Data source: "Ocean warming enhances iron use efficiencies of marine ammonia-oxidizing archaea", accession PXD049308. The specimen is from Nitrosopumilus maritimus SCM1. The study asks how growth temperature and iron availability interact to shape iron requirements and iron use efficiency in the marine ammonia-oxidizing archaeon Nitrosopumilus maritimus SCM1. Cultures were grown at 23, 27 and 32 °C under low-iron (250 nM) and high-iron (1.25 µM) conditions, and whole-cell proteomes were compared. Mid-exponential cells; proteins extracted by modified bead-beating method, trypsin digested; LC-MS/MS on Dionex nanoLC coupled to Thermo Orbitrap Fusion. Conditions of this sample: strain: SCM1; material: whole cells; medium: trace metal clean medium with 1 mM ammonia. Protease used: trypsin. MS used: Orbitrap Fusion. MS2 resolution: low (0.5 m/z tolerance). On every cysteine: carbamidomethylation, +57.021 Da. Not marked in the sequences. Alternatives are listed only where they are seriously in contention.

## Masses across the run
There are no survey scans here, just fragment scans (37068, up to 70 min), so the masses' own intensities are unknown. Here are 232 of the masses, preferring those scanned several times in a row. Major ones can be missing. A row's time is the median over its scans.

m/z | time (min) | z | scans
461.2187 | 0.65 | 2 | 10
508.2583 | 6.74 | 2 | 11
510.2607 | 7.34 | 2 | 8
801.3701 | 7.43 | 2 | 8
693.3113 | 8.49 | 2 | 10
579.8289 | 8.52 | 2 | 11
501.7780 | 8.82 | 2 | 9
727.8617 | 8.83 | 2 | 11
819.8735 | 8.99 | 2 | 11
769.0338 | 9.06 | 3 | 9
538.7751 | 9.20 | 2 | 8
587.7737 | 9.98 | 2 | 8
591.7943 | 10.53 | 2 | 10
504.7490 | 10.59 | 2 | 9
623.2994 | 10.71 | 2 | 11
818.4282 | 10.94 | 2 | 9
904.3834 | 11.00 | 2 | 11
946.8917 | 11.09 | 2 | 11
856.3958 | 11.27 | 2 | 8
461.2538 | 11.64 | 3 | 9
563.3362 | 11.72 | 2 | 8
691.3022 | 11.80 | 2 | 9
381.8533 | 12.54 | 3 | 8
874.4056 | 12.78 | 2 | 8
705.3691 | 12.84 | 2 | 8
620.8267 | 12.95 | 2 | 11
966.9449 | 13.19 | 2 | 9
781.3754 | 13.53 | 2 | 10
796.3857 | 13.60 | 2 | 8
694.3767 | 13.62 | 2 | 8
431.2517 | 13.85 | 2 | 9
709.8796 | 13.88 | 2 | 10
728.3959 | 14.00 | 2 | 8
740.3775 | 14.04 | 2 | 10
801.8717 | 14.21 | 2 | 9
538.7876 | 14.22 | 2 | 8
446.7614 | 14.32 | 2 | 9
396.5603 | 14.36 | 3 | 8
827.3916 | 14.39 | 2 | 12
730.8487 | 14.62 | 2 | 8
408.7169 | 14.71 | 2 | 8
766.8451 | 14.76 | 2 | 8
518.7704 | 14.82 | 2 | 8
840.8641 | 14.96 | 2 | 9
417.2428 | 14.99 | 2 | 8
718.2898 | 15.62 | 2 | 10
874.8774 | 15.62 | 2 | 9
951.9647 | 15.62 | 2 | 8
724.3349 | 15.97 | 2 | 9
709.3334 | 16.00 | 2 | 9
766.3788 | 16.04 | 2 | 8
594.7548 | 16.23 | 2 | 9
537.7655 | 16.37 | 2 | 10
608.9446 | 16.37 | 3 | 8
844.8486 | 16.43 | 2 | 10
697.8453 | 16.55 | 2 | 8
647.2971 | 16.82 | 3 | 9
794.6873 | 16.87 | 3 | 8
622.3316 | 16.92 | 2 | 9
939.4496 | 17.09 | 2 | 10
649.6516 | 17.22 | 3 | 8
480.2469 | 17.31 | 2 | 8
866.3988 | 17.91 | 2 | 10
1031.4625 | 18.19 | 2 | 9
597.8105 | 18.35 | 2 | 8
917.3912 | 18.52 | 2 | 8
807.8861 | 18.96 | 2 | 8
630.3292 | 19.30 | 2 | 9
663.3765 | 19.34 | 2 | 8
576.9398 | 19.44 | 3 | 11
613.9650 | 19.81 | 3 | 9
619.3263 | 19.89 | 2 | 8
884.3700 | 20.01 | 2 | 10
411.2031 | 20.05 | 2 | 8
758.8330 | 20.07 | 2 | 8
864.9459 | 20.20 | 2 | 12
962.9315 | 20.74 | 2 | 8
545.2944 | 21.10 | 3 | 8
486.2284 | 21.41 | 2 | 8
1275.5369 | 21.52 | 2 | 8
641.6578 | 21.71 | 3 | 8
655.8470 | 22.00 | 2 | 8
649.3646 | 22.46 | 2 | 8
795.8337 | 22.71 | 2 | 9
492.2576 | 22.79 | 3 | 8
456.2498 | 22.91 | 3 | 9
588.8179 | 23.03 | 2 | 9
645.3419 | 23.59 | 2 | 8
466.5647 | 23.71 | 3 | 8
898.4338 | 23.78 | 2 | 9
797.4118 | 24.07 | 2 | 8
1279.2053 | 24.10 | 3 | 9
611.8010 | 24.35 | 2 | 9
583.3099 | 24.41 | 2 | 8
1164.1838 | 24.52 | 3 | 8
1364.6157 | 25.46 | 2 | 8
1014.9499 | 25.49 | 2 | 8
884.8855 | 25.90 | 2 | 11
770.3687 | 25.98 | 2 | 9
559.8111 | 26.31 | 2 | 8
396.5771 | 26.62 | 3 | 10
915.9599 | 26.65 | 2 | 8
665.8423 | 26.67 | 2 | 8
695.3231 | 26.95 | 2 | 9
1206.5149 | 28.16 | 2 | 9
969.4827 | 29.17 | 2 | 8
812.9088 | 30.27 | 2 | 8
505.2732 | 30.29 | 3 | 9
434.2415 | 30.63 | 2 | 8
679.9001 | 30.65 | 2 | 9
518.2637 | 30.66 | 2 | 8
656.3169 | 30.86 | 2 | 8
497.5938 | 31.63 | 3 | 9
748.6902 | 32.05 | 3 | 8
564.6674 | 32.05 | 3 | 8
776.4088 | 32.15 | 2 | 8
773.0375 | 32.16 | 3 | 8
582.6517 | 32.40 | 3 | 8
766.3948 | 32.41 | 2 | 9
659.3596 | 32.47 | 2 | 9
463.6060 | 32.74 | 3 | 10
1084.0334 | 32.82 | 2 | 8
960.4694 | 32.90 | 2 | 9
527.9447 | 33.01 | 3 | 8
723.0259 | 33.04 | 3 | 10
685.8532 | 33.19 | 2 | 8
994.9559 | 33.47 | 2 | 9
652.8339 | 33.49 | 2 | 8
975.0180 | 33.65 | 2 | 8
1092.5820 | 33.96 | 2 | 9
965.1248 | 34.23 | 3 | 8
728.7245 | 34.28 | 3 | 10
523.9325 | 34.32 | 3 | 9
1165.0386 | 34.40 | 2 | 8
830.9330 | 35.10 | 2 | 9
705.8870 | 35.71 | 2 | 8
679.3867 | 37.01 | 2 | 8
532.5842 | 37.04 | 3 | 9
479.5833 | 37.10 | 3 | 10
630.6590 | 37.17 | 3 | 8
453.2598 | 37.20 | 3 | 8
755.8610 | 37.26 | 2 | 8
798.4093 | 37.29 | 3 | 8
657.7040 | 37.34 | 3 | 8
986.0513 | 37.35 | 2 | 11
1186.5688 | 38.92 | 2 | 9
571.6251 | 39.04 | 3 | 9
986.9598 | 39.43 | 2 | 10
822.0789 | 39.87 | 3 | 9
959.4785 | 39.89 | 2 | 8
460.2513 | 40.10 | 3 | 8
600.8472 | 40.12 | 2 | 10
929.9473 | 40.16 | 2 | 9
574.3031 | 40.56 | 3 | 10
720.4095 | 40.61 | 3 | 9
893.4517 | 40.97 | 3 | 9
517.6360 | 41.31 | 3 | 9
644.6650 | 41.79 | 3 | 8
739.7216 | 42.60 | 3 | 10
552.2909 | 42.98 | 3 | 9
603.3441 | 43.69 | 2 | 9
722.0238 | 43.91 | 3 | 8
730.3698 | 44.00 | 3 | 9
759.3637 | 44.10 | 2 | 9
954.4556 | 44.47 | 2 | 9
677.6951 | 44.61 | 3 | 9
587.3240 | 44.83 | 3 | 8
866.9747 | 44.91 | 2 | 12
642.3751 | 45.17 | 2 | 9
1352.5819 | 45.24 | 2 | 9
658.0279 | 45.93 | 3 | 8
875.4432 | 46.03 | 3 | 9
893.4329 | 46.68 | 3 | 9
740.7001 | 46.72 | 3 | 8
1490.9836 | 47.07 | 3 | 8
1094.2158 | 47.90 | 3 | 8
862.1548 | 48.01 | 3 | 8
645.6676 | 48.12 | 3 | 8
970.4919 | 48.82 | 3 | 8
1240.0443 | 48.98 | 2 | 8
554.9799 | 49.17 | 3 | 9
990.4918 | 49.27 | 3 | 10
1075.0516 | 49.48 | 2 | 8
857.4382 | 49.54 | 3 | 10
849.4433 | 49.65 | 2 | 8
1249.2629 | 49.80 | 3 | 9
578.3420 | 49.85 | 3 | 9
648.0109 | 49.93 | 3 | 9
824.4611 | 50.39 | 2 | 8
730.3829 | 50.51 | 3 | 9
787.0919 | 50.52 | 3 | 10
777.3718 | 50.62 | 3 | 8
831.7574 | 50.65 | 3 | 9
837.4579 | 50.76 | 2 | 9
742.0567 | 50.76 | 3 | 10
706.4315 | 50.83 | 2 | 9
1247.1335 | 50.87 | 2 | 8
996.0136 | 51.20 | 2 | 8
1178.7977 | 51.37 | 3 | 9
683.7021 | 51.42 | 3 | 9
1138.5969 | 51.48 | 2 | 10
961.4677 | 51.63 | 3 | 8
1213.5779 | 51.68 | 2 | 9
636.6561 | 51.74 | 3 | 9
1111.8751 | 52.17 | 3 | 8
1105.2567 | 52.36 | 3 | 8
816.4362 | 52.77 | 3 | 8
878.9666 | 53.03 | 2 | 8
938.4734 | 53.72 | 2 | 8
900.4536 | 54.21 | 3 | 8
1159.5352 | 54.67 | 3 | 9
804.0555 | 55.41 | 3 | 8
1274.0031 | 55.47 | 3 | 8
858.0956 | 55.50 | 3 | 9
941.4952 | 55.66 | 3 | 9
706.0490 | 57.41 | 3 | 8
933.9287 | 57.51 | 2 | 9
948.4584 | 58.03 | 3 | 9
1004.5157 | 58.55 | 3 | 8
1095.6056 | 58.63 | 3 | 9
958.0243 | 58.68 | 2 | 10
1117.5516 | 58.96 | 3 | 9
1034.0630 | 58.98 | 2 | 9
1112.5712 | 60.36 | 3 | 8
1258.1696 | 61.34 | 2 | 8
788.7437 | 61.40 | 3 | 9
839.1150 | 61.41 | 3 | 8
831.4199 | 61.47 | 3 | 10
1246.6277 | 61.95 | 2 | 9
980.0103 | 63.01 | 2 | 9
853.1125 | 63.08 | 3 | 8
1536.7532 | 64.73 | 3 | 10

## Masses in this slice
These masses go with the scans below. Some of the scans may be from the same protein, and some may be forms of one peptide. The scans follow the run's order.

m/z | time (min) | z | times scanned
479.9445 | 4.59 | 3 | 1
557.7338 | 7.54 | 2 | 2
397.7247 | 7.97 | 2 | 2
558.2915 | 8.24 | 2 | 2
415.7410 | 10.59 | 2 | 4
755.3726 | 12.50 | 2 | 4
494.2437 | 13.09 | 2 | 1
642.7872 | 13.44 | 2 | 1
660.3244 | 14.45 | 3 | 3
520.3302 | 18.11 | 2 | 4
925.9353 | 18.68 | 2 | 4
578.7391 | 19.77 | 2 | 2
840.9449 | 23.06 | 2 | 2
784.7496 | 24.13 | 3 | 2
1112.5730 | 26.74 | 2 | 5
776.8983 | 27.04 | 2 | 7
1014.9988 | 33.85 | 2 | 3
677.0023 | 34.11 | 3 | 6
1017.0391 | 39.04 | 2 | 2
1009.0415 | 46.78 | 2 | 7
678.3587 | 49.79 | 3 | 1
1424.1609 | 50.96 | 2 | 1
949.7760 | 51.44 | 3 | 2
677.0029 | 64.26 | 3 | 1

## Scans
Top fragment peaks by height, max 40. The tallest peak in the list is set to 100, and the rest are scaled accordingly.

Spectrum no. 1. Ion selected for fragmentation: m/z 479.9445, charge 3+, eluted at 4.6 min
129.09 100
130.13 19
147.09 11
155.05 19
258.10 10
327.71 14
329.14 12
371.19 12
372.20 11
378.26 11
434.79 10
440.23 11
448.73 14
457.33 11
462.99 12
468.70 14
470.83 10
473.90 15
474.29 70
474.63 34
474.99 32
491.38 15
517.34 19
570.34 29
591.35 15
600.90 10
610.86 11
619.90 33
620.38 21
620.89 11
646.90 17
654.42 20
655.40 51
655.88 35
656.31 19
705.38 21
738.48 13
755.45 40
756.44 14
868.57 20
Assigned peaks: y1-H2O+ or b3++ at 129.09; y1+ at 147.09; y5++ at 327.71; y3-H2O+ or y9+++ at 371.19; y6++ at 378.26; y7++ at 434.79; b5-NH3+ at 440.23; b5+ at 457.33; p-H2O+++ at 474.29; y8++ at 491.38; y4+ at 517.34; b6+ at 570.34; y10++ at 591.35; y11-H2O++ at 610.86; y11++ at 619.90; y5+ at 654.42; y12++ at 655.40; y6+ at 755.45; y6+ isotope at 756.44; y7+ at 868.57
Potential peptides:
1) KAGAEIITHKQNK	99%

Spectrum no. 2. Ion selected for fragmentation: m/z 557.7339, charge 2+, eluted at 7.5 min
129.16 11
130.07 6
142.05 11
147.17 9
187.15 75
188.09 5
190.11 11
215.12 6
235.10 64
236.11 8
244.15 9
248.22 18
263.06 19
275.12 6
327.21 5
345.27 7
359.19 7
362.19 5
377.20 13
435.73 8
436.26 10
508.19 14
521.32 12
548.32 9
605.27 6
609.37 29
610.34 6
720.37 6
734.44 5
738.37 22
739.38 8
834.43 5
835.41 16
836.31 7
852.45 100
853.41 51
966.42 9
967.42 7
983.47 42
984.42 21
Assigned peaks: y1-H2O+ at 129.16; y1+ at 147.17; a2+ at 235.10; y2+ at 248.22; b2+ at 263.06; b3-H2O+ at 359.19; b3+ or y3+ at 377.20; y4+ at 508.19; y5+ at 609.37; y5+ isotope at 610.34; y6+ at 738.37; y6+ isotope at 739.38; y7-H2O+ at 834.43; y7-NH3+ at 835.41; y7-NH3+ isotope at 836.31; y7+ at 852.45; y7+ isotope at 853.41; y8-NH3+ at 966.42; y8+ at 983.47; y8+ isotope at 984.42
Potential peptides:
1) MMNETMETK	99%

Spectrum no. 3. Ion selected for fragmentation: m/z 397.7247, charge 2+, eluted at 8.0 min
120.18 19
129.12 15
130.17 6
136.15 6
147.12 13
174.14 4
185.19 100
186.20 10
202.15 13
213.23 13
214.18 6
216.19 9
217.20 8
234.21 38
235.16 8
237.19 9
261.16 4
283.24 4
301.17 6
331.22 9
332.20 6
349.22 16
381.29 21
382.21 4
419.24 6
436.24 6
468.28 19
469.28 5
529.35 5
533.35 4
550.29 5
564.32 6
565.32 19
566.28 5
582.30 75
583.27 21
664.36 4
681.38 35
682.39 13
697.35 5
Assigned peaks: Imm-F at 120.18; y1-H2O+ at 129.12; y1+ at 147.12; a2+ at 185.19; b2+ at 213.23; y2-H2O+ at 216.19; y2+ at 234.21; y3+ at 381.29; y3+ isotope at 382.21; y4+ at 468.28; y4+ isotope at 469.28; a5+ at 533.35; y5-H2O+ at 564.32; y5-NH3+ at 565.32; y5-NH3+ isotope at 566.28; y5+ at 582.30; y5+ isotope at 583.27; y6-NH3+ at 664.36; y6+ at 681.38; y6+ isotope at 682.39
Potential peptides:
1) LVNSFSK	99%

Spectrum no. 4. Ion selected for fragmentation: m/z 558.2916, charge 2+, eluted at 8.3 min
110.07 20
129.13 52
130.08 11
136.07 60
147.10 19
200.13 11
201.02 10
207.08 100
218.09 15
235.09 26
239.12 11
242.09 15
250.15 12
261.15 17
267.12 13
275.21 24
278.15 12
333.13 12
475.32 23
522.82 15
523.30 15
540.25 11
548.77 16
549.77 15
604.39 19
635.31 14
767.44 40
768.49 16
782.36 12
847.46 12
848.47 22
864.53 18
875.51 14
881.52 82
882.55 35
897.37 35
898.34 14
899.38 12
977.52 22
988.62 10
Assigned peaks: y1-H2O+ at 129.13; Imm-Y at 136.07; y1+ at 147.10; a2+ at 207.08; b2-NH3+ at 218.09; b2+ at 235.09; y2+ at 275.21; y4+ at 475.32; y8++ at 522.82; y5+ at 604.39; y6+ at 767.44; y6+ isotope at 768.49; y7+ at 881.52; y7+ isotope at 882.55
Potential peptides:
1) AYNYESLKK	99%

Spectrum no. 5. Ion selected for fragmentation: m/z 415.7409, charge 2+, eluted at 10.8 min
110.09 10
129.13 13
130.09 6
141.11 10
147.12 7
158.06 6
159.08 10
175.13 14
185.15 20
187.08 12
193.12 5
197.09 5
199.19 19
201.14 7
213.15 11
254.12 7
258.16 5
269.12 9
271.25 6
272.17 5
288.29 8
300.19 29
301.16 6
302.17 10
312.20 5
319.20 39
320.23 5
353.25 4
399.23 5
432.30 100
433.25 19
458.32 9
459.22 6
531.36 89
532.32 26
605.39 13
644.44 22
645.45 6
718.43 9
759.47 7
Assigned peaks: y1-NH3+ at 158.06; a2+ at 159.08; y1+ at 175.13; b2+ at 187.08; b3+ at 300.19; y3-NH3+ at 302.17; y3+ at 319.20; b4+ at 399.23; y4+ at 432.30; y4+ isotope at 433.25; y5+ at 531.36; y5+ isotope at 532.32; y6+ at 644.44; y6+ isotope at 645.45; y7+ at 759.47
Potential peptides:
1) ADIVIGSR	99%

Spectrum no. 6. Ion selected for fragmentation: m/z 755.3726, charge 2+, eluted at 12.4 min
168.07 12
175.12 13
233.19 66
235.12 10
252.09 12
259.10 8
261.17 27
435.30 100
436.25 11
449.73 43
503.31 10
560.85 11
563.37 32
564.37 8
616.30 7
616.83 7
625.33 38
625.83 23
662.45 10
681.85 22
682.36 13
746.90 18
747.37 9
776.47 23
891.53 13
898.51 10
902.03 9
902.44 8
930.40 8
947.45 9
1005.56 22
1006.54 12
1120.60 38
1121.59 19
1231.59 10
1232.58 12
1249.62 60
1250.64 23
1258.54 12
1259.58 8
Assigned peaks: y1+ at 175.12; a2+ at 233.19; b2+ at 261.17; y3+ at 435.30; y3+ isotope at 436.25; y8++ at 503.31; y9++ at 560.85; y4+ at 563.37; y4+ isotope at 564.37; y10-H2O++ at 616.30; y10++ at 625.33; y5+ at 662.45; y11++ at 681.85; y6+ at 776.47; y7+ at 891.53; b8-NH3+ at 930.40; b8+ at 947.45; y8+ at 1005.56; y8+ isotope at 1006.54; y9+ at 1120.60; y9+ isotope at 1121.59; y10-H2O+ at 1231.59; y10-NH3+ at 1232.58; y10+ at 1249.62; y10+ isotope at 1250.64
Potential peptides:
1) FLEDNDNVKPYR	99%

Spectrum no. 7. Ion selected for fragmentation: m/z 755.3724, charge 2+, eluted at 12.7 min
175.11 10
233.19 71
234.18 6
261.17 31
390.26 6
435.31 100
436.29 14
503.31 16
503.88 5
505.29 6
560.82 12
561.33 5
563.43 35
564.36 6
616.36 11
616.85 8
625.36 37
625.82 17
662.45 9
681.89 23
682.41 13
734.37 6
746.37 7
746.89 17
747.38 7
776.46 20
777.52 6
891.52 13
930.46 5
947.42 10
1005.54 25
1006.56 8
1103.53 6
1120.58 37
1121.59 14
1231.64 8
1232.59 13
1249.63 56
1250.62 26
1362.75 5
The same precursor as scan 6 and at about the same time. Shared peaks include that scan's y7+, y8+, y8++, y9+, y9++, y10+, y10++ and y11++.
Assigned peaks: y1+ at 175.11; a2+ at 233.19; b2+ at 261.17; b3+ at 390.26; y3+ at 435.31; y3+ isotope at 436.29; y8++ at 503.31; b4+ at 505.29; y9++ at 560.82; y4+ at 563.43; y4+ isotope at 564.36; y10-H2O++ at 616.36; y10++ at 625.36; y5+ at 662.45; y11++ at 681.89; b6+ at 734.37; p-H2O++ at 746.37; y6+ at 776.46; y6+ isotope at 777.52; y7+ at 891.52; b8-NH3+ at 930.46; b8+ at 947.42; y8+ at 1005.54; y8+ isotope at 1006.56; y9-NH3+ at 1103.53; y9+ at 1120.58; y9+ isotope at 1121.59; y10-H2O+ at 1231.64; y10-NH3+ at 1232.59; y10+ at 1249.63; y10+ isotope at 1250.62; y11+ at 1362.75
Potential peptides:
1) FLEDNDNVKPYR	99%

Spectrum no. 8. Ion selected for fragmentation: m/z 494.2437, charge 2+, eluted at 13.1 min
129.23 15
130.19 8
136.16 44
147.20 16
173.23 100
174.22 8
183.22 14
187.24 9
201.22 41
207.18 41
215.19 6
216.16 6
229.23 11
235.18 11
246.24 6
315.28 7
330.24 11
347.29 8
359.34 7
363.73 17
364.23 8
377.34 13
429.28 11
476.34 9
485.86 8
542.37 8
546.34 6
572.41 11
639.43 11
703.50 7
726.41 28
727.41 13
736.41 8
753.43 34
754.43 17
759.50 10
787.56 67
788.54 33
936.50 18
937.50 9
Compared with scan 4, this peptide measures about 128.10 Da lighter. Recurring here: that scan's b2+ and y1+. Shifted by that mass: scan 4's y4+ to 347.29 (y3+ here), y5+ to 476.34 (y4+ here), y6+ to 639.43 (y5+ here), y7+ to 753.43 (y6+ here).
Assigned peaks: y1-H2O+ at 129.23; Imm-Y at 136.16; y1+ at 147.20; a2+ at 207.18; b2+ at 235.18; y3-NH3+ at 330.24; y3+ at 347.29; y6++ at 377.34; y4+ at 476.34; y5+ at 639.43; y6-NH3+ at 736.41; y6+ at 753.43; y6+ isotope at 754.43
Potential peptides:
1) AYNYESLK	99%

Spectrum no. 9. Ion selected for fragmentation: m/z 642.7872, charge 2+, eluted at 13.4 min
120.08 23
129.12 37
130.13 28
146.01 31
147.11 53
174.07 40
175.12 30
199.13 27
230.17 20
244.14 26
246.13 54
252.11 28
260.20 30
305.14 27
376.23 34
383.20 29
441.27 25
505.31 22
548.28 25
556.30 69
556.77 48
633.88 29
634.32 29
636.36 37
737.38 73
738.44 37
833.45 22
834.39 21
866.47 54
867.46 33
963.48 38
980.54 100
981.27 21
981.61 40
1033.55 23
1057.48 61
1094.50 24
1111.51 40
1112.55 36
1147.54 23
Assigned peaks: y1-H2O+ at 129.12; a1+ at 146.01; y1+ at 147.11; b1+ at 174.07; b2+ at 305.14; y3+ at 376.23; y4+ at 505.31; b4+ at 548.28; y9++ at 556.30; p-H2O++ at 633.88; y5+ at 636.36; y6+ at 737.38; y6+ isotope at 738.44; y7+ at 866.47; y7+ isotope at 867.46; y8+ at 980.54; y9-NH3+ at 1094.50; y9+ at 1111.51
Potential peptides:
1) [Acetyl]-MMNETMETKK	99%

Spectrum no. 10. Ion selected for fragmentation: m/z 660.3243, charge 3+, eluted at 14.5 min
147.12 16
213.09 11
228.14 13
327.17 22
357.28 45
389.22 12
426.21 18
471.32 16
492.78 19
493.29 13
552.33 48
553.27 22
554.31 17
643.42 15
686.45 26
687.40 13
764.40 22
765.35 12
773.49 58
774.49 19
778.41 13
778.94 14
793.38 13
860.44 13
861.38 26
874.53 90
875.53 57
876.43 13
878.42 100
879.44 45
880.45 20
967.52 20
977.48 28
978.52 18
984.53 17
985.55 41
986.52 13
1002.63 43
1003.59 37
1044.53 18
Assigned peaks: y1+ at 147.12; y3+ at 357.28; b3+ at 389.22; y4+ at 471.32; y9-H2O++ at 492.78; b4+ at 552.33; y6+ at 686.45; y6+ isotope at 687.40; b6+ at 764.40; b6+ isotope at 765.35; y7+ at 773.49; y7+ isotope at 774.49; b7-H2O+ or b15++ at 860.44; b7-NH3+ or y15++ at 861.38; y8+ at 874.53; y8+ isotope at 875.53; b7+ at 878.42; b7+ isotope at 879.44; b8+ at 977.48; b8+ isotope at 978.52; y9-H2O+ at 984.53; y9-NH3+ at 985.55; y9-NH3+ isotope at 986.52; y9+ at 1002.63
Potential peptides:
1) KEMYPDNVQTSSQNPLK	99%

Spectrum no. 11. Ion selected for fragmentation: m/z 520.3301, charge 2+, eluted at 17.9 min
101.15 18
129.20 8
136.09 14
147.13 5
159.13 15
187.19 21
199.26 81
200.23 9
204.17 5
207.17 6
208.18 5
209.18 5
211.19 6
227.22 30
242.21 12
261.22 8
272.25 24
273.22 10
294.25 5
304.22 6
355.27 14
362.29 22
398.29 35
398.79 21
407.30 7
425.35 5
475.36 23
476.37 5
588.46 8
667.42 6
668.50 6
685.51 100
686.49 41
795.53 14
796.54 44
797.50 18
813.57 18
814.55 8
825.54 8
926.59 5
Assigned peaks: y1-H2O+ at 129.20; y1+ at 147.13; a2+ at 199.26; b2-H2O+ at 209.18; b2+ at 227.22; y2+ at 261.22; b3+ at 355.27; y3+ at 362.29; y7-H2O++ at 398.29; y7++ at 407.30; y4+ at 475.36; y4+ isotope at 476.37; y5+ at 588.46; y6-H2O+ at 667.42; y6+ at 685.51; y6+ isotope at 686.49; y7-H2O+ at 795.53; y7-NH3+ at 796.54; y7-NH3+ isotope at 797.50; y7+ at 813.57; y7+ isotope at 814.55; y8+ at 926.59
Potential peptides:
1) IIQPILTNK	99%

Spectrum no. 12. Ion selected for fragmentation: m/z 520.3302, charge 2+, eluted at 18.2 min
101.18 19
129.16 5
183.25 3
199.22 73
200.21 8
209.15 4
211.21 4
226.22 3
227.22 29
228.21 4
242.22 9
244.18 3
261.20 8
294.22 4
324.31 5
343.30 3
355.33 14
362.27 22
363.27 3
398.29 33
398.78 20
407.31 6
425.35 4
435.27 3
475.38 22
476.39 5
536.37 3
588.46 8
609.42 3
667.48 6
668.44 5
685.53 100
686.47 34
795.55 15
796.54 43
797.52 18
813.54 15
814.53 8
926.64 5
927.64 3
Same precursor as scan 11 and at about the same time. The peaks in common include that scan's y2+, y3+, y4+, y5+, y6+, y7+, y7++ and y8+.
Assigned peaks: y1-H2O+ at 129.16; a2+ at 199.22; b2-H2O+ at 209.15; b2+ at 227.22; y2-NH3+ at 244.18; y2+ at 261.20; y6++ at 343.30; b3+ at 355.33; y3+ at 362.27; y3+ isotope at 363.27; y7-H2O++ at 398.29; y7++ at 407.31; b4-NH3+ at 435.27; y4+ at 475.38; y4+ isotope at 476.39; y5+ at 588.46; y6-H2O+ at 667.48; y6+ at 685.53; y6+ isotope at 686.47; y7-H2O+ at 795.55; y7-NH3+ at 796.54; y7-NH3+ isotope at 797.52; y7+ at 813.54; y7+ isotope at 814.53; y8+ at 926.64; y8+ isotope at 927.64
Potential peptides:
1) IIQPILTNK	99%

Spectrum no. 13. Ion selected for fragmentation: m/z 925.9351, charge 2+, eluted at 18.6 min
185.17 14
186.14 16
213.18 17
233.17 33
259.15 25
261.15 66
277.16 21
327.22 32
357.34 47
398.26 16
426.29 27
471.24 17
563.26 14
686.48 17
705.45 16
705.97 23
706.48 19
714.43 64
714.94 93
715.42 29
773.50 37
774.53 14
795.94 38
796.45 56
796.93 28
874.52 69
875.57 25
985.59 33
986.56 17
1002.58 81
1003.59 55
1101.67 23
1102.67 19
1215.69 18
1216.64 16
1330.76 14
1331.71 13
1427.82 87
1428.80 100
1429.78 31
Against scan 10, this peptide measures about 128.10 Da lighter. The peaks in common include scan 10's y3+, y4+, y6+, y7+, y8+ and y9+. Shifted by that mass: that scan's b3+ to 261.15 (b2+ here).
Assigned peaks: a2+ at 233.17; b2+ at 261.15; y3+ at 357.34; y4+ at 471.24; y6+ at 686.48; y13-H2O++ at 705.45; y13++ at 714.43; y7+ at 773.50; y7+ isotope at 774.53; y14++ at 795.94; y8+ at 874.52; y8+ isotope at 875.57; y9-NH3+ at 985.59; y9-NH3+ isotope at 986.56; y9+ at 1002.58; y9+ isotope at 1003.59; y10+ at 1101.67; y10+ isotope at 1102.67; y11+ at 1215.69; y11+ isotope at 1216.64; y12+ at 1330.76; y12+ isotope at 1331.71; y13+ at 1427.82
Potential peptides:
1) EMYPDNVQTSSQNPLK	99%

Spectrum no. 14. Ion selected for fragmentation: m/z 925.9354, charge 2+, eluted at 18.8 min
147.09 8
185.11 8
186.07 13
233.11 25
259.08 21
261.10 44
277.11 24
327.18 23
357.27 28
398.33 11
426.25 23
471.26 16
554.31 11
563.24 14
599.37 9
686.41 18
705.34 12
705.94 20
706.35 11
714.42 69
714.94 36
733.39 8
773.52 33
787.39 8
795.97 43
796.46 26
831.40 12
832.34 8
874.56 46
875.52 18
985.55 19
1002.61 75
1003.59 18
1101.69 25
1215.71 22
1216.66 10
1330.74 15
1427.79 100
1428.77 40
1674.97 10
Same precursor as scan 13 and at about the same time. The peaks in common include scan 13's y8+, y9+, y10+, y11+, y12+, y13+, y13++ and y14++.
Assigned peaks: y1+ at 147.09; a2+ at 233.11; b2+ at 261.10; y3+ at 357.27; y4+ at 471.26; y5+ at 599.37; y6+ at 686.41; y13++ at 714.42; b6-NH3+ at 733.39; y7+ at 773.52; y14++ at 795.97; b7-H2O+ at 831.40; y8+ at 874.56; y8+ isotope at 875.52; y9-NH3+ at 985.55; y9+ at 1002.61; y9+ isotope at 1003.59; y10+ at 1101.69; y11+ at 1215.71; y11+ isotope at 1216.66; y12+ at 1330.74; y13+ at 1427.79; y13+ isotope at 1428.77
Potential peptides:
1) EMYPDNVQTSSQNPLK	99%

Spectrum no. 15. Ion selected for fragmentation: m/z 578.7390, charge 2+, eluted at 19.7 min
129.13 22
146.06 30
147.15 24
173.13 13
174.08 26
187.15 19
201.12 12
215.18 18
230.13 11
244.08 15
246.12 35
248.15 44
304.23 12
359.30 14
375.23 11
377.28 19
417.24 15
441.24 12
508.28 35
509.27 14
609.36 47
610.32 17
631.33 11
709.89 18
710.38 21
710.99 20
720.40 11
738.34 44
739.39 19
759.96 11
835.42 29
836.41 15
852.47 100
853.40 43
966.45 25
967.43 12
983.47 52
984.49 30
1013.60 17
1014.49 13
Against scan 2, the neutral mass is about 42.01 Da heavier. Shared peaks include that scan's y1+, y2+, y4+, y5+, y6+, y7+ and y8+.
Assigned peaks: y1-H2O+ at 129.13; a1+ at 146.06; y1+ at 147.15; b1+ at 174.08; y2-H2O+ at 230.13; y2+ at 248.15; y3-H2O+ at 359.30; y3+ at 377.28; y4+ at 508.28; y4+ isotope at 509.27; y5+ at 609.36; y5+ isotope at 610.32; b5-H2O+ at 631.33; y6-H2O+ at 720.40; y6+ at 738.34; y6+ isotope at 739.39; y7-NH3+ at 835.42; y7-NH3+ isotope at 836.41; y7+ at 852.47; y7+ isotope at 853.40; y8-NH3+ at 966.45; y8-NH3+ isotope at 967.43; y8+ at 983.47; y8+ isotope at 984.49
Potential peptides:
1) [Acetyl]-MMNETMETK	99%

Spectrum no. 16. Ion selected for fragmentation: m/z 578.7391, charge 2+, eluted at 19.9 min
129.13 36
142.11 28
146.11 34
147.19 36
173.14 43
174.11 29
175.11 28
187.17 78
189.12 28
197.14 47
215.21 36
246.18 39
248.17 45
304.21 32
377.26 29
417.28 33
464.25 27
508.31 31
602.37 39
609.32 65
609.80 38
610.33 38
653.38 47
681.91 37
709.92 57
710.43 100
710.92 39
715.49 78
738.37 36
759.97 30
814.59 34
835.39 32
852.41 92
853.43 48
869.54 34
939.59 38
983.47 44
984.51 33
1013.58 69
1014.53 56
The same precursor as scan 15 and at about the same time. Shared peaks include scan 15's y1+, y2+, y3+, y4+, y5+, y6+, y7+ and y8+.
Assigned peaks: y1-H2O+ at 129.13; a1+ at 146.11; y1+ at 147.19; b1+ at 174.11; y2+ at 248.17; y3+ at 377.26; y4+ at 508.31; y5+ at 609.32; y6+ at 738.37; y7+ at 852.41; y7+ isotope at 853.43; y8+ at 983.47; y8+ isotope at 984.51
Potential peptides:
1) [Acetyl]-MMNETMETK	99%

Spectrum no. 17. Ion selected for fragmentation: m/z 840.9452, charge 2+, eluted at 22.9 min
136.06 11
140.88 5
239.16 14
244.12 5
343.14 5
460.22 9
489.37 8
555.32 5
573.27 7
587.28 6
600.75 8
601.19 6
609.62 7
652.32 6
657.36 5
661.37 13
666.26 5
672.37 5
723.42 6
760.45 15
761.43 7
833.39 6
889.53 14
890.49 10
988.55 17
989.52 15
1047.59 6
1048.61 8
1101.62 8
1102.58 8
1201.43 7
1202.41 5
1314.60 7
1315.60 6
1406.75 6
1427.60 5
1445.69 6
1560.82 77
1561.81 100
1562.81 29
Assigned peaks: y2-H2O+ at 244.12; y10+ at 1047.59; b13-H2O+ at 1314.60
Potential peptides:
1) KFATSVLVINDGSSDK	60%

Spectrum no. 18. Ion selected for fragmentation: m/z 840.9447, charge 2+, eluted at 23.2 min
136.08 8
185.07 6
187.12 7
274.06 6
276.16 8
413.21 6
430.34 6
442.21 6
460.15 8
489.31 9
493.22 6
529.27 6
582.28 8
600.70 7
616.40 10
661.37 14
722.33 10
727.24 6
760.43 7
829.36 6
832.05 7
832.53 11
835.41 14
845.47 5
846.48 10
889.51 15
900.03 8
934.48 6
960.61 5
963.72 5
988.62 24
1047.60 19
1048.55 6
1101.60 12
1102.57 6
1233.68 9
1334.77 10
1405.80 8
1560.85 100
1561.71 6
Assigned peaks: b2+ at 276.16; b4-H2O+ at 430.34; y5+ at 493.22; b6-H2O+ at 616.40; y7+ at 722.33; p-H2O++ at 832.05; y8+ at 835.41; b8+ at 846.48; y9+ at 934.48; y10+ at 1047.60; y10+ isotope at 1048.55; y12+ at 1233.68; y13+ at 1334.77; y14+ at 1405.80
Potential peptides:
1) KFATSVLVINDGSSDK	99%

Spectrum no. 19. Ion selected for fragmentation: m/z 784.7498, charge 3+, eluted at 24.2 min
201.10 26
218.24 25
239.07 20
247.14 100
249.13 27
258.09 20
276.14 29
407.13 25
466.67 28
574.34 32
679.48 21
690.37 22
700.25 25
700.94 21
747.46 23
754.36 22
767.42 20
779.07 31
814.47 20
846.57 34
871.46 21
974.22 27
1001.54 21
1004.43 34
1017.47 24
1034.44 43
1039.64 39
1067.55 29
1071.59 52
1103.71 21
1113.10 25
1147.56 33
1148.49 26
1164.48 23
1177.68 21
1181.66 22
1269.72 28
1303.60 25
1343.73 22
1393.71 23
Against scan 18, this peptide measures about 671.35 Da heavier. The peaks in common include that scan's b2+ and b8+. Shifted by that mass: that scan's y5+ to 1164.48 (y11+ here), y7+ to 1393.71 (y13+ here).
Assigned peaks: y2-NH3+ at 201.10; y2+ at 218.24; b2+ at 276.14; y6+ at 690.37; b7+ at 747.46; y14++ at 754.36; p-H2O+++ at 779.07; b8+ at 846.57; b21++ or y21-H2O++ at 1103.71; y11-NH3+ at 1147.56; y11-NH3+ isotope at 1148.49; y11+ at 1164.48; y13+ at 1393.71
Potential peptides:
1) KFATSVLVINDGSSDKTEEIAK	90%

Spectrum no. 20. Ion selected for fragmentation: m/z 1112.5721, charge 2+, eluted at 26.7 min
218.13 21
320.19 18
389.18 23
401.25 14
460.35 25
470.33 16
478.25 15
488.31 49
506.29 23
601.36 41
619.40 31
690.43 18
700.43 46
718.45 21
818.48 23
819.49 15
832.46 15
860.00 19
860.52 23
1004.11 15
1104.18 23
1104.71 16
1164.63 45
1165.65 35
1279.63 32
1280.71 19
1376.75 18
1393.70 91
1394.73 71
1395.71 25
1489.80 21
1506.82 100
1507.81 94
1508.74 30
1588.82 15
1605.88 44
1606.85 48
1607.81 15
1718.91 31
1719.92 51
Against scan 19, the neutral mass is about 128.10 Da lighter. Recurring here: that scan's y2+, y6+, y11+ and y13+. Moved by the same mass: that scan's b7+ to 619.40 (b6+ here), b8+ to 718.45 (b7+ here).
Assigned peaks: y2+ at 218.13; b3+ at 320.19; b4-H2O+ at 389.18; y4+ at 460.35; a5+ at 478.25; b5-H2O+ at 488.31; b5+ at 506.29; b6-H2O+ at 601.36; b6+ at 619.40; y6+ at 690.43; b7-H2O+ at 700.43; b7+ at 718.45; y7+ at 818.48; y7+ isotope at 819.49; y16++ at 860.00; y11+ at 1164.63; y11+ isotope at 1165.65; y12+ at 1279.63; y12+ isotope at 1280.71; y13-NH3+ at 1376.75; y13+ at 1393.70; y13+ isotope at 1394.73; y14-NH3+ at 1489.80; y14+ at 1506.82; y14+ isotope at 1507.81; y15-NH3+ at 1588.82; y15+ at 1605.88; y15+ isotope at 1606.85; y16+ at 1718.91
Potential peptides:
1) FATSVLVINDGSSDKTEEIAK	99%

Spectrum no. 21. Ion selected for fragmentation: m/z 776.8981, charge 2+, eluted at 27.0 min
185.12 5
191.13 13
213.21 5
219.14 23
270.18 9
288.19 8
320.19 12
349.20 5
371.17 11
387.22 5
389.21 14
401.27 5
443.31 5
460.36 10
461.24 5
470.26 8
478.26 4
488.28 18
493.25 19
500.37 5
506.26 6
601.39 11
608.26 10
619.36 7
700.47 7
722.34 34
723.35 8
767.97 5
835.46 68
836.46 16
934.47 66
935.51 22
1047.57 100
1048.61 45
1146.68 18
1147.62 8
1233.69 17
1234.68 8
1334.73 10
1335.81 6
Relative to scan 18, the neutral mass is about 128.09 Da lighter. Recurring here: scan 18's y5+, y7+, y8+, y9+, y10+, y12+ and y13+.
Assigned peaks: a2+ at 191.13; b2+ at 219.14; b3+ at 320.19; y3+ at 349.20; b4-H2O+ at 389.21; a5+ at 478.26; b5-H2O+ at 488.28; y5+ at 493.25; b5+ at 506.26; b6-H2O+ at 601.39; y6+ at 608.26; b6+ at 619.36; b7-H2O+ at 700.47; y7+ at 722.34; y7+ isotope at 723.35; p-H2O++ at 767.97; y8+ at 835.46; y8+ isotope at 836.46; y9+ at 934.47; y9+ isotope at 935.51; y10+ at 1047.57; y10+ isotope at 1048.61; y11+ at 1146.68; y11+ isotope at 1147.62; y12+ at 1233.69; y12+ isotope at 1234.68; y13+ at 1334.73; y13+ isotope at 1335.81
Potential peptides:
1) FATSVLVINDGSSDK	99%

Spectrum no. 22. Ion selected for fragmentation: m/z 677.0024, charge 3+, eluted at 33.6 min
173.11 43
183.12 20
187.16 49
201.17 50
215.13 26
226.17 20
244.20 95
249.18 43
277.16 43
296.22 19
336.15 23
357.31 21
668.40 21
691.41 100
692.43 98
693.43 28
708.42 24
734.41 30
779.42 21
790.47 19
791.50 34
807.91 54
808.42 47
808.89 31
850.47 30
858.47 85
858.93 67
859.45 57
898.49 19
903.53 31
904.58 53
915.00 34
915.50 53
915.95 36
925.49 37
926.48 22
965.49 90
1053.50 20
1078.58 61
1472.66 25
Assigned peaks: a2+ at 173.11; b2-H2O+ at 183.12; b2+ at 201.17; y2-H2O+ at 226.17; y2+ at 244.20; b3-H2O+ at 296.22; y3+ at 357.31; y13++ at 734.41; b14++ at 779.42; y14++ at 807.91; y15++ at 858.47; y16++ at 915.00; y8+ at 925.49; y8+ isotope at 926.48; y17++ at 965.49; y9+ at 1053.50
Potential peptides:
1) VTITFDADLQHDSNDLPK	99%

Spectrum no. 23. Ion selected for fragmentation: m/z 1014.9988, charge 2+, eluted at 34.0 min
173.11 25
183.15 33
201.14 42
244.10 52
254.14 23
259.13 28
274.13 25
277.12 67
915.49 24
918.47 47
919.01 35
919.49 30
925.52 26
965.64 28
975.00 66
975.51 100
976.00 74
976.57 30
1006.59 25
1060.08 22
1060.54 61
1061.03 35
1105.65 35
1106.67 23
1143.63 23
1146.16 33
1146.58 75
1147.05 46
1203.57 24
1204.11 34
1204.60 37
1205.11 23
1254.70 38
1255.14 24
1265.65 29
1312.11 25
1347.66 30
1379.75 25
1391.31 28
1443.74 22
Same neutral mass as scan 22, at another charge and at about the same time. The peaks in common include that scan's b2+, y2+, y8+ and y17++.
Assigned peaks: a2+ at 173.11; b2-H2O+ at 183.15; b2+ at 201.14; y2+ at 244.10; y8+ at 925.52; y17++ at 965.64; b13+ at 1443.74
Potential peptides:
1) VTITFDADLQHDSNDLPK	90%

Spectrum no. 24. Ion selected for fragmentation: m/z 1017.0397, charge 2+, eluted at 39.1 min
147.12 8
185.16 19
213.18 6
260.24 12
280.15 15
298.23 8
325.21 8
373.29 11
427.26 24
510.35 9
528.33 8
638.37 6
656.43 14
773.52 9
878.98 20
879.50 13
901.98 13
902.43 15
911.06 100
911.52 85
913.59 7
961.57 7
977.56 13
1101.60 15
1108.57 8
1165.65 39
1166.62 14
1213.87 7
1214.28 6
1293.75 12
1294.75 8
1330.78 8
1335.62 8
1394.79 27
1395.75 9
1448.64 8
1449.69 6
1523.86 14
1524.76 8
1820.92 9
Assigned peaks: y1+ at 147.12; a2+ at 185.16; b2+ at 213.18; y2+ at 260.24; y3+ at 373.29; b5+ at 510.35; y12-H2O++ at 638.37; y7+ at 773.52; y17-H2O++ at 901.98; y17++ at 911.06; y9+ at 977.56; y10+ at 1108.57; y11+ at 1165.65; y11+ isotope at 1166.62; y12+ at 1293.75; y12+ isotope at 1294.75; b13-NH3+ at 1330.78; y13+ at 1394.79; y13+ isotope at 1395.75; y14+ at 1523.86; y14+ isotope at 1524.76; y17+ at 1820.92
Potential peptides:
1) IVPSLETQGMGM[Oxidation]SAEILLK	85%
2) IVPSLETQGM[Oxidation]GMSAEILLK	10%
The fragments leave the site open.

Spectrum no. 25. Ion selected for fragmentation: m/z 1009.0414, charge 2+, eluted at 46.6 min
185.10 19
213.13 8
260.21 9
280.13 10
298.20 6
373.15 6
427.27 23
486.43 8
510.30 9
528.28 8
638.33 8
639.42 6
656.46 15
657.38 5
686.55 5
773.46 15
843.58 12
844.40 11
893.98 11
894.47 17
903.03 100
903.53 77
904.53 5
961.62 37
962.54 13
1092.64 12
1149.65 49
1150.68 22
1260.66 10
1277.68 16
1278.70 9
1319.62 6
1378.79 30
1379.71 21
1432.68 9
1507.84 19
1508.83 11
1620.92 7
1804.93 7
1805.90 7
Relative to scan 24, the neutral mass is about 16.00 Da lighter. Shared peaks include scan 24's b2+, b5+, y2+, y3+ and y7+. Moved by the same mass: that scan's y9+ to 961.62, y10+ to 1092.64, y11+ to 1149.65, y12+ to 1277.68, y13+ to 1378.79.
Assigned peaks: a2+ at 185.10; b2+ at 213.13; y2+ at 260.21; y3+ at 373.15; y4+ at 486.43; b5+ at 510.30; y6+ at 686.55; y7+ at 773.46; y17-H2O++ at 893.98; y17++ at 903.03; y8+ at 904.53; y9+ at 961.62; y9+ isotope at 962.54; y10+ at 1092.64; y11+ at 1149.65; y11+ isotope at 1150.68; y12-NH3+ at 1260.66; y12+ at 1277.68; y12+ isotope at 1278.70; y13+ at 1378.79; y13+ isotope at 1379.71; y14+ at 1507.84; y14+ isotope at 1508.83; y15+ at 1620.92; y17+ at 1804.93; y17+ isotope at 1805.90
Potential peptides:
1) IVPSLETQGMGMSAEILLK	99%

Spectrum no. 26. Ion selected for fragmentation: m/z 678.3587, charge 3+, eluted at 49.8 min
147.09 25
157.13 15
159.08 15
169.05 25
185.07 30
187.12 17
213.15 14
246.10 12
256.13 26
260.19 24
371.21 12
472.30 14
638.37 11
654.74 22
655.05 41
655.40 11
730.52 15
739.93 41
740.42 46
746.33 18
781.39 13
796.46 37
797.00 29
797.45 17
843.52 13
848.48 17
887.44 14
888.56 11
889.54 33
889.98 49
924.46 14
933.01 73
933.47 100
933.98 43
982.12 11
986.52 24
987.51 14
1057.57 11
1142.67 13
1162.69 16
Same neutral mass as scan 24, at another charge, but 11 min later. Shared peaks include scan 24's b2+, y1+ and y2+.
Assigned peaks: y1+ at 147.09; a2+ at 185.07; y3++ at 187.12; b2+ at 213.15; y2+ at 260.19; y12-H2O++ at 638.37; b7+ at 740.42; b17++ at 887.44
Potential peptides:
1) IVPSLETQGMGM[Oxidation]SAEILLK	60%
2) IVPSLETQGM[Oxidation]GMSAEILLK	30%
The fragments leave the site open.

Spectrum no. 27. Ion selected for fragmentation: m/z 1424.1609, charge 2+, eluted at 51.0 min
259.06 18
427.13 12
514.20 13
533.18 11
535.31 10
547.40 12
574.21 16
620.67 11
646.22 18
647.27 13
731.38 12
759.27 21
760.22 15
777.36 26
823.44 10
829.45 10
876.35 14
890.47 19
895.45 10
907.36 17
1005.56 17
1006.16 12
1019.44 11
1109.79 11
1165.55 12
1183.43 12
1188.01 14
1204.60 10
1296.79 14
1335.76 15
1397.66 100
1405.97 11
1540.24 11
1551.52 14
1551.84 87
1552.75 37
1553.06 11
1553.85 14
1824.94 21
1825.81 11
Assigned peaks: b5+ at 535.31; b6-H2O+ at 646.22; b7-H2O+ at 759.27; b7+ at 777.36; y8+ at 890.47; b8-NH3+ at 907.36; b9-H2O+ at 1005.56; y9+ at 1019.44; b10-H2O+ at 1165.55; b10+ at 1183.43; y11+ at 1204.60; b11+ at 1296.79; y14+ at 1551.84; y14+ isotope at 1552.75; y16+ at 1824.94; y16+ isotope at 1825.81
Potential peptides:
1) NSMSDEIFVCIPSYNAESTIEEAIK	90%

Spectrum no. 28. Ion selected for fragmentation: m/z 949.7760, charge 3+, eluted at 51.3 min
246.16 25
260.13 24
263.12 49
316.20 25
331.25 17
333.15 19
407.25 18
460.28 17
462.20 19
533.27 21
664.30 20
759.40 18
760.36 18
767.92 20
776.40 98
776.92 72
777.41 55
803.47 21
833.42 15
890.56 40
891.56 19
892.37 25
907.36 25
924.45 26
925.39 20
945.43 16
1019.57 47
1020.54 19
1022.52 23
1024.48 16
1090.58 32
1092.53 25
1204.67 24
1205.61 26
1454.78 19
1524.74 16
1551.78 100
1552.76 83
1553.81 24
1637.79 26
Same neutral mass as scan 27, in a different charge state and at about the same time. Recurring here: that scan's y8+, y9+, y11+ and y14+.
Assigned peaks: y2+ at 260.13; b3-NH3+ at 316.20; y3+ at 331.25; b3+ at 333.15; y4+ at 460.28; b6+ at 664.30; b7-H2O+ at 759.40; b7-NH3+ at 760.36; y14++ at 776.40; y7+ at 803.47; y15++ at 833.42; y8+ at 890.56; y8+ isotope at 891.56; b8-NH3+ at 907.36; b8+ at 924.45; y9+ at 1019.57; y9+ isotope at 1020.54; y10+ at 1090.58; y19++ at 1092.53; y11+ at 1204.67; y21-H2O++ at 1205.61; y13+ at 1454.78; y14+ at 1551.78; y14+ isotope at 1552.76
Potential peptides:
1) NSMSDEIFVCIPSYNAESTIEEAIK	99%

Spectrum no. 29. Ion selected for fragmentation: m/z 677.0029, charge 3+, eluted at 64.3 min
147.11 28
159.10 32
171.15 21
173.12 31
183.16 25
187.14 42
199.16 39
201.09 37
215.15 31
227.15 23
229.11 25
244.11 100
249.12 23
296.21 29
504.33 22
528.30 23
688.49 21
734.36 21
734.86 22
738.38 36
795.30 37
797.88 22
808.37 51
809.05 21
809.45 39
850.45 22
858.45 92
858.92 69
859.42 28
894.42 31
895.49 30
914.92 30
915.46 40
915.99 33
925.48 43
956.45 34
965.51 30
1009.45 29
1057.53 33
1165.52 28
Same precursor as scan 22, but 31 min later. The peaks in common include scan 22's b2+, y2+, y8+, y13++, y14++, y15++, y16++ and y17++.
Assigned peaks: y1+ at 147.11; a2+ at 173.12; b2-H2O+ at 183.16; b2+ at 201.09; y2-NH3+ at 227.15; y2+ at 244.11; b3-H2O+ at 296.21; y13++ at 734.36; y14++ at 808.37; y15++ at 858.45; y16++ at 914.92; y8+ at 925.48; y17++ at 965.51
Potential peptides:
1) VTITFDADLQHDSNDLPK	90%

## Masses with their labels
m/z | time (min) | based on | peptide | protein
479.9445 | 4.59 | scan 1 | KAGAEIITHKQNK | Glycosyl transferase family 2 (A9A1U0)
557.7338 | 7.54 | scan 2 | MMNETMETK | Glycosyl transferase family 2 (A9A1U0)
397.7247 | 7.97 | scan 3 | LVNSFSK | Glycosyl transferase family 2 (A9A1U0)
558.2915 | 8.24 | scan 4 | AYNYESLKK | Glycosyl transferase family 2 (A9A1U0)
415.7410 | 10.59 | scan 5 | ADIVIGSR | Glycosyl transferase family 2 (A9A1U0)
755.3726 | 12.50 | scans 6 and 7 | FLEDNDNVKPYR | Glycosyl transferase family 2 (A9A1U0)
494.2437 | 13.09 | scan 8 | AYNYESLK | Glycosyl transferase family 2 (A9A1U0)
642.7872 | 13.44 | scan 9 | [Acetyl]-MMNETMETKK | Glycosyl transferase family 2 (A9A1U0)
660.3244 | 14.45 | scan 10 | KEMYPDNVQTSSQNPLK | Glycosyl transferase family 2 (A9A1U0)
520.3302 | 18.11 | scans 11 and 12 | IIQPILTNK | Glycosyl transferase family 2 (A9A1U0)
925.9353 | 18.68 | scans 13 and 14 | EMYPDNVQTSSQNPLK | Glycosyl transferase family 2 (A9A1U0)
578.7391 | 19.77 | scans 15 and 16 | [Acetyl]-MMNETMETK | Glycosyl transferase family 2 (A9A1U0)
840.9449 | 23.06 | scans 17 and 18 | KFATSVLVINDGSSDK | Glycosyl transferase family 2 (A9A1U0)
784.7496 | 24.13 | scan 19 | KFATSVLVINDGSSDKTEEIAK | Glycosyl transferase family 2 (A9A1U0)
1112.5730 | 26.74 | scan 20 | FATSVLVINDGSSDKTEEIAK | Glycosyl transferase family 2 (A9A1U0)
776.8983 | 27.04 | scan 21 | FATSVLVINDGSSDK | Glycosyl transferase family 2 (A9A1U0)
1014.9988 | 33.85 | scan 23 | VTITFDADLQHDSNDLPK | Glycosyl transferase family 2 (A9A1U0)
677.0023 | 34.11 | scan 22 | VTITFDADLQHDSNDLPK | Glycosyl transferase family 2 (A9A1U0)
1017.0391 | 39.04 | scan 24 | IVPSLETQGMGM[Oxidation]SAEILLK (site uncertain) | Glycosyl transferase family 2 (A9A1U0)
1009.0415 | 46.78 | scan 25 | IVPSLETQGMGMSAEILLK | Glycosyl transferase family 2 (A9A1U0)
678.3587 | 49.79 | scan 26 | IVPSLETQGMGM[Oxidation]SAEILLK (site uncertain) | Glycosyl transferase family 2 (A9A1U0)
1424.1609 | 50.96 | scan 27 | NSMSDEIFVCIPSYNAESTIEEAIK | Glycosyl transferase family 2 (A9A1U0)
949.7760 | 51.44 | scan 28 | NSMSDEIFVCIPSYNAESTIEEAIK | Glycosyl transferase family 2 (A9A1U0)
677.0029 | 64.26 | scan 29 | VTITFDADLQHDSNDLPK | Glycosyl transferase family 2 (A9A1U0)

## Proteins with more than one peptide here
- Scans 1, 2, 3, 4, 5, 6, 7, 8, 9, 10, 11, 12, 13, 14, 15, 16, 18, 19, 20, 21, 22, 23, 24, 25, 26, 27, 28 and 29: 18 peptides of Glycosyl transferase family 2 (Nmar_0165, A9A1U0). These scans cover residues 1-35, 39-73, 93-139, 149-155, 167-194 and 208-224 of its 321 residues. Scan 17 may belong here too.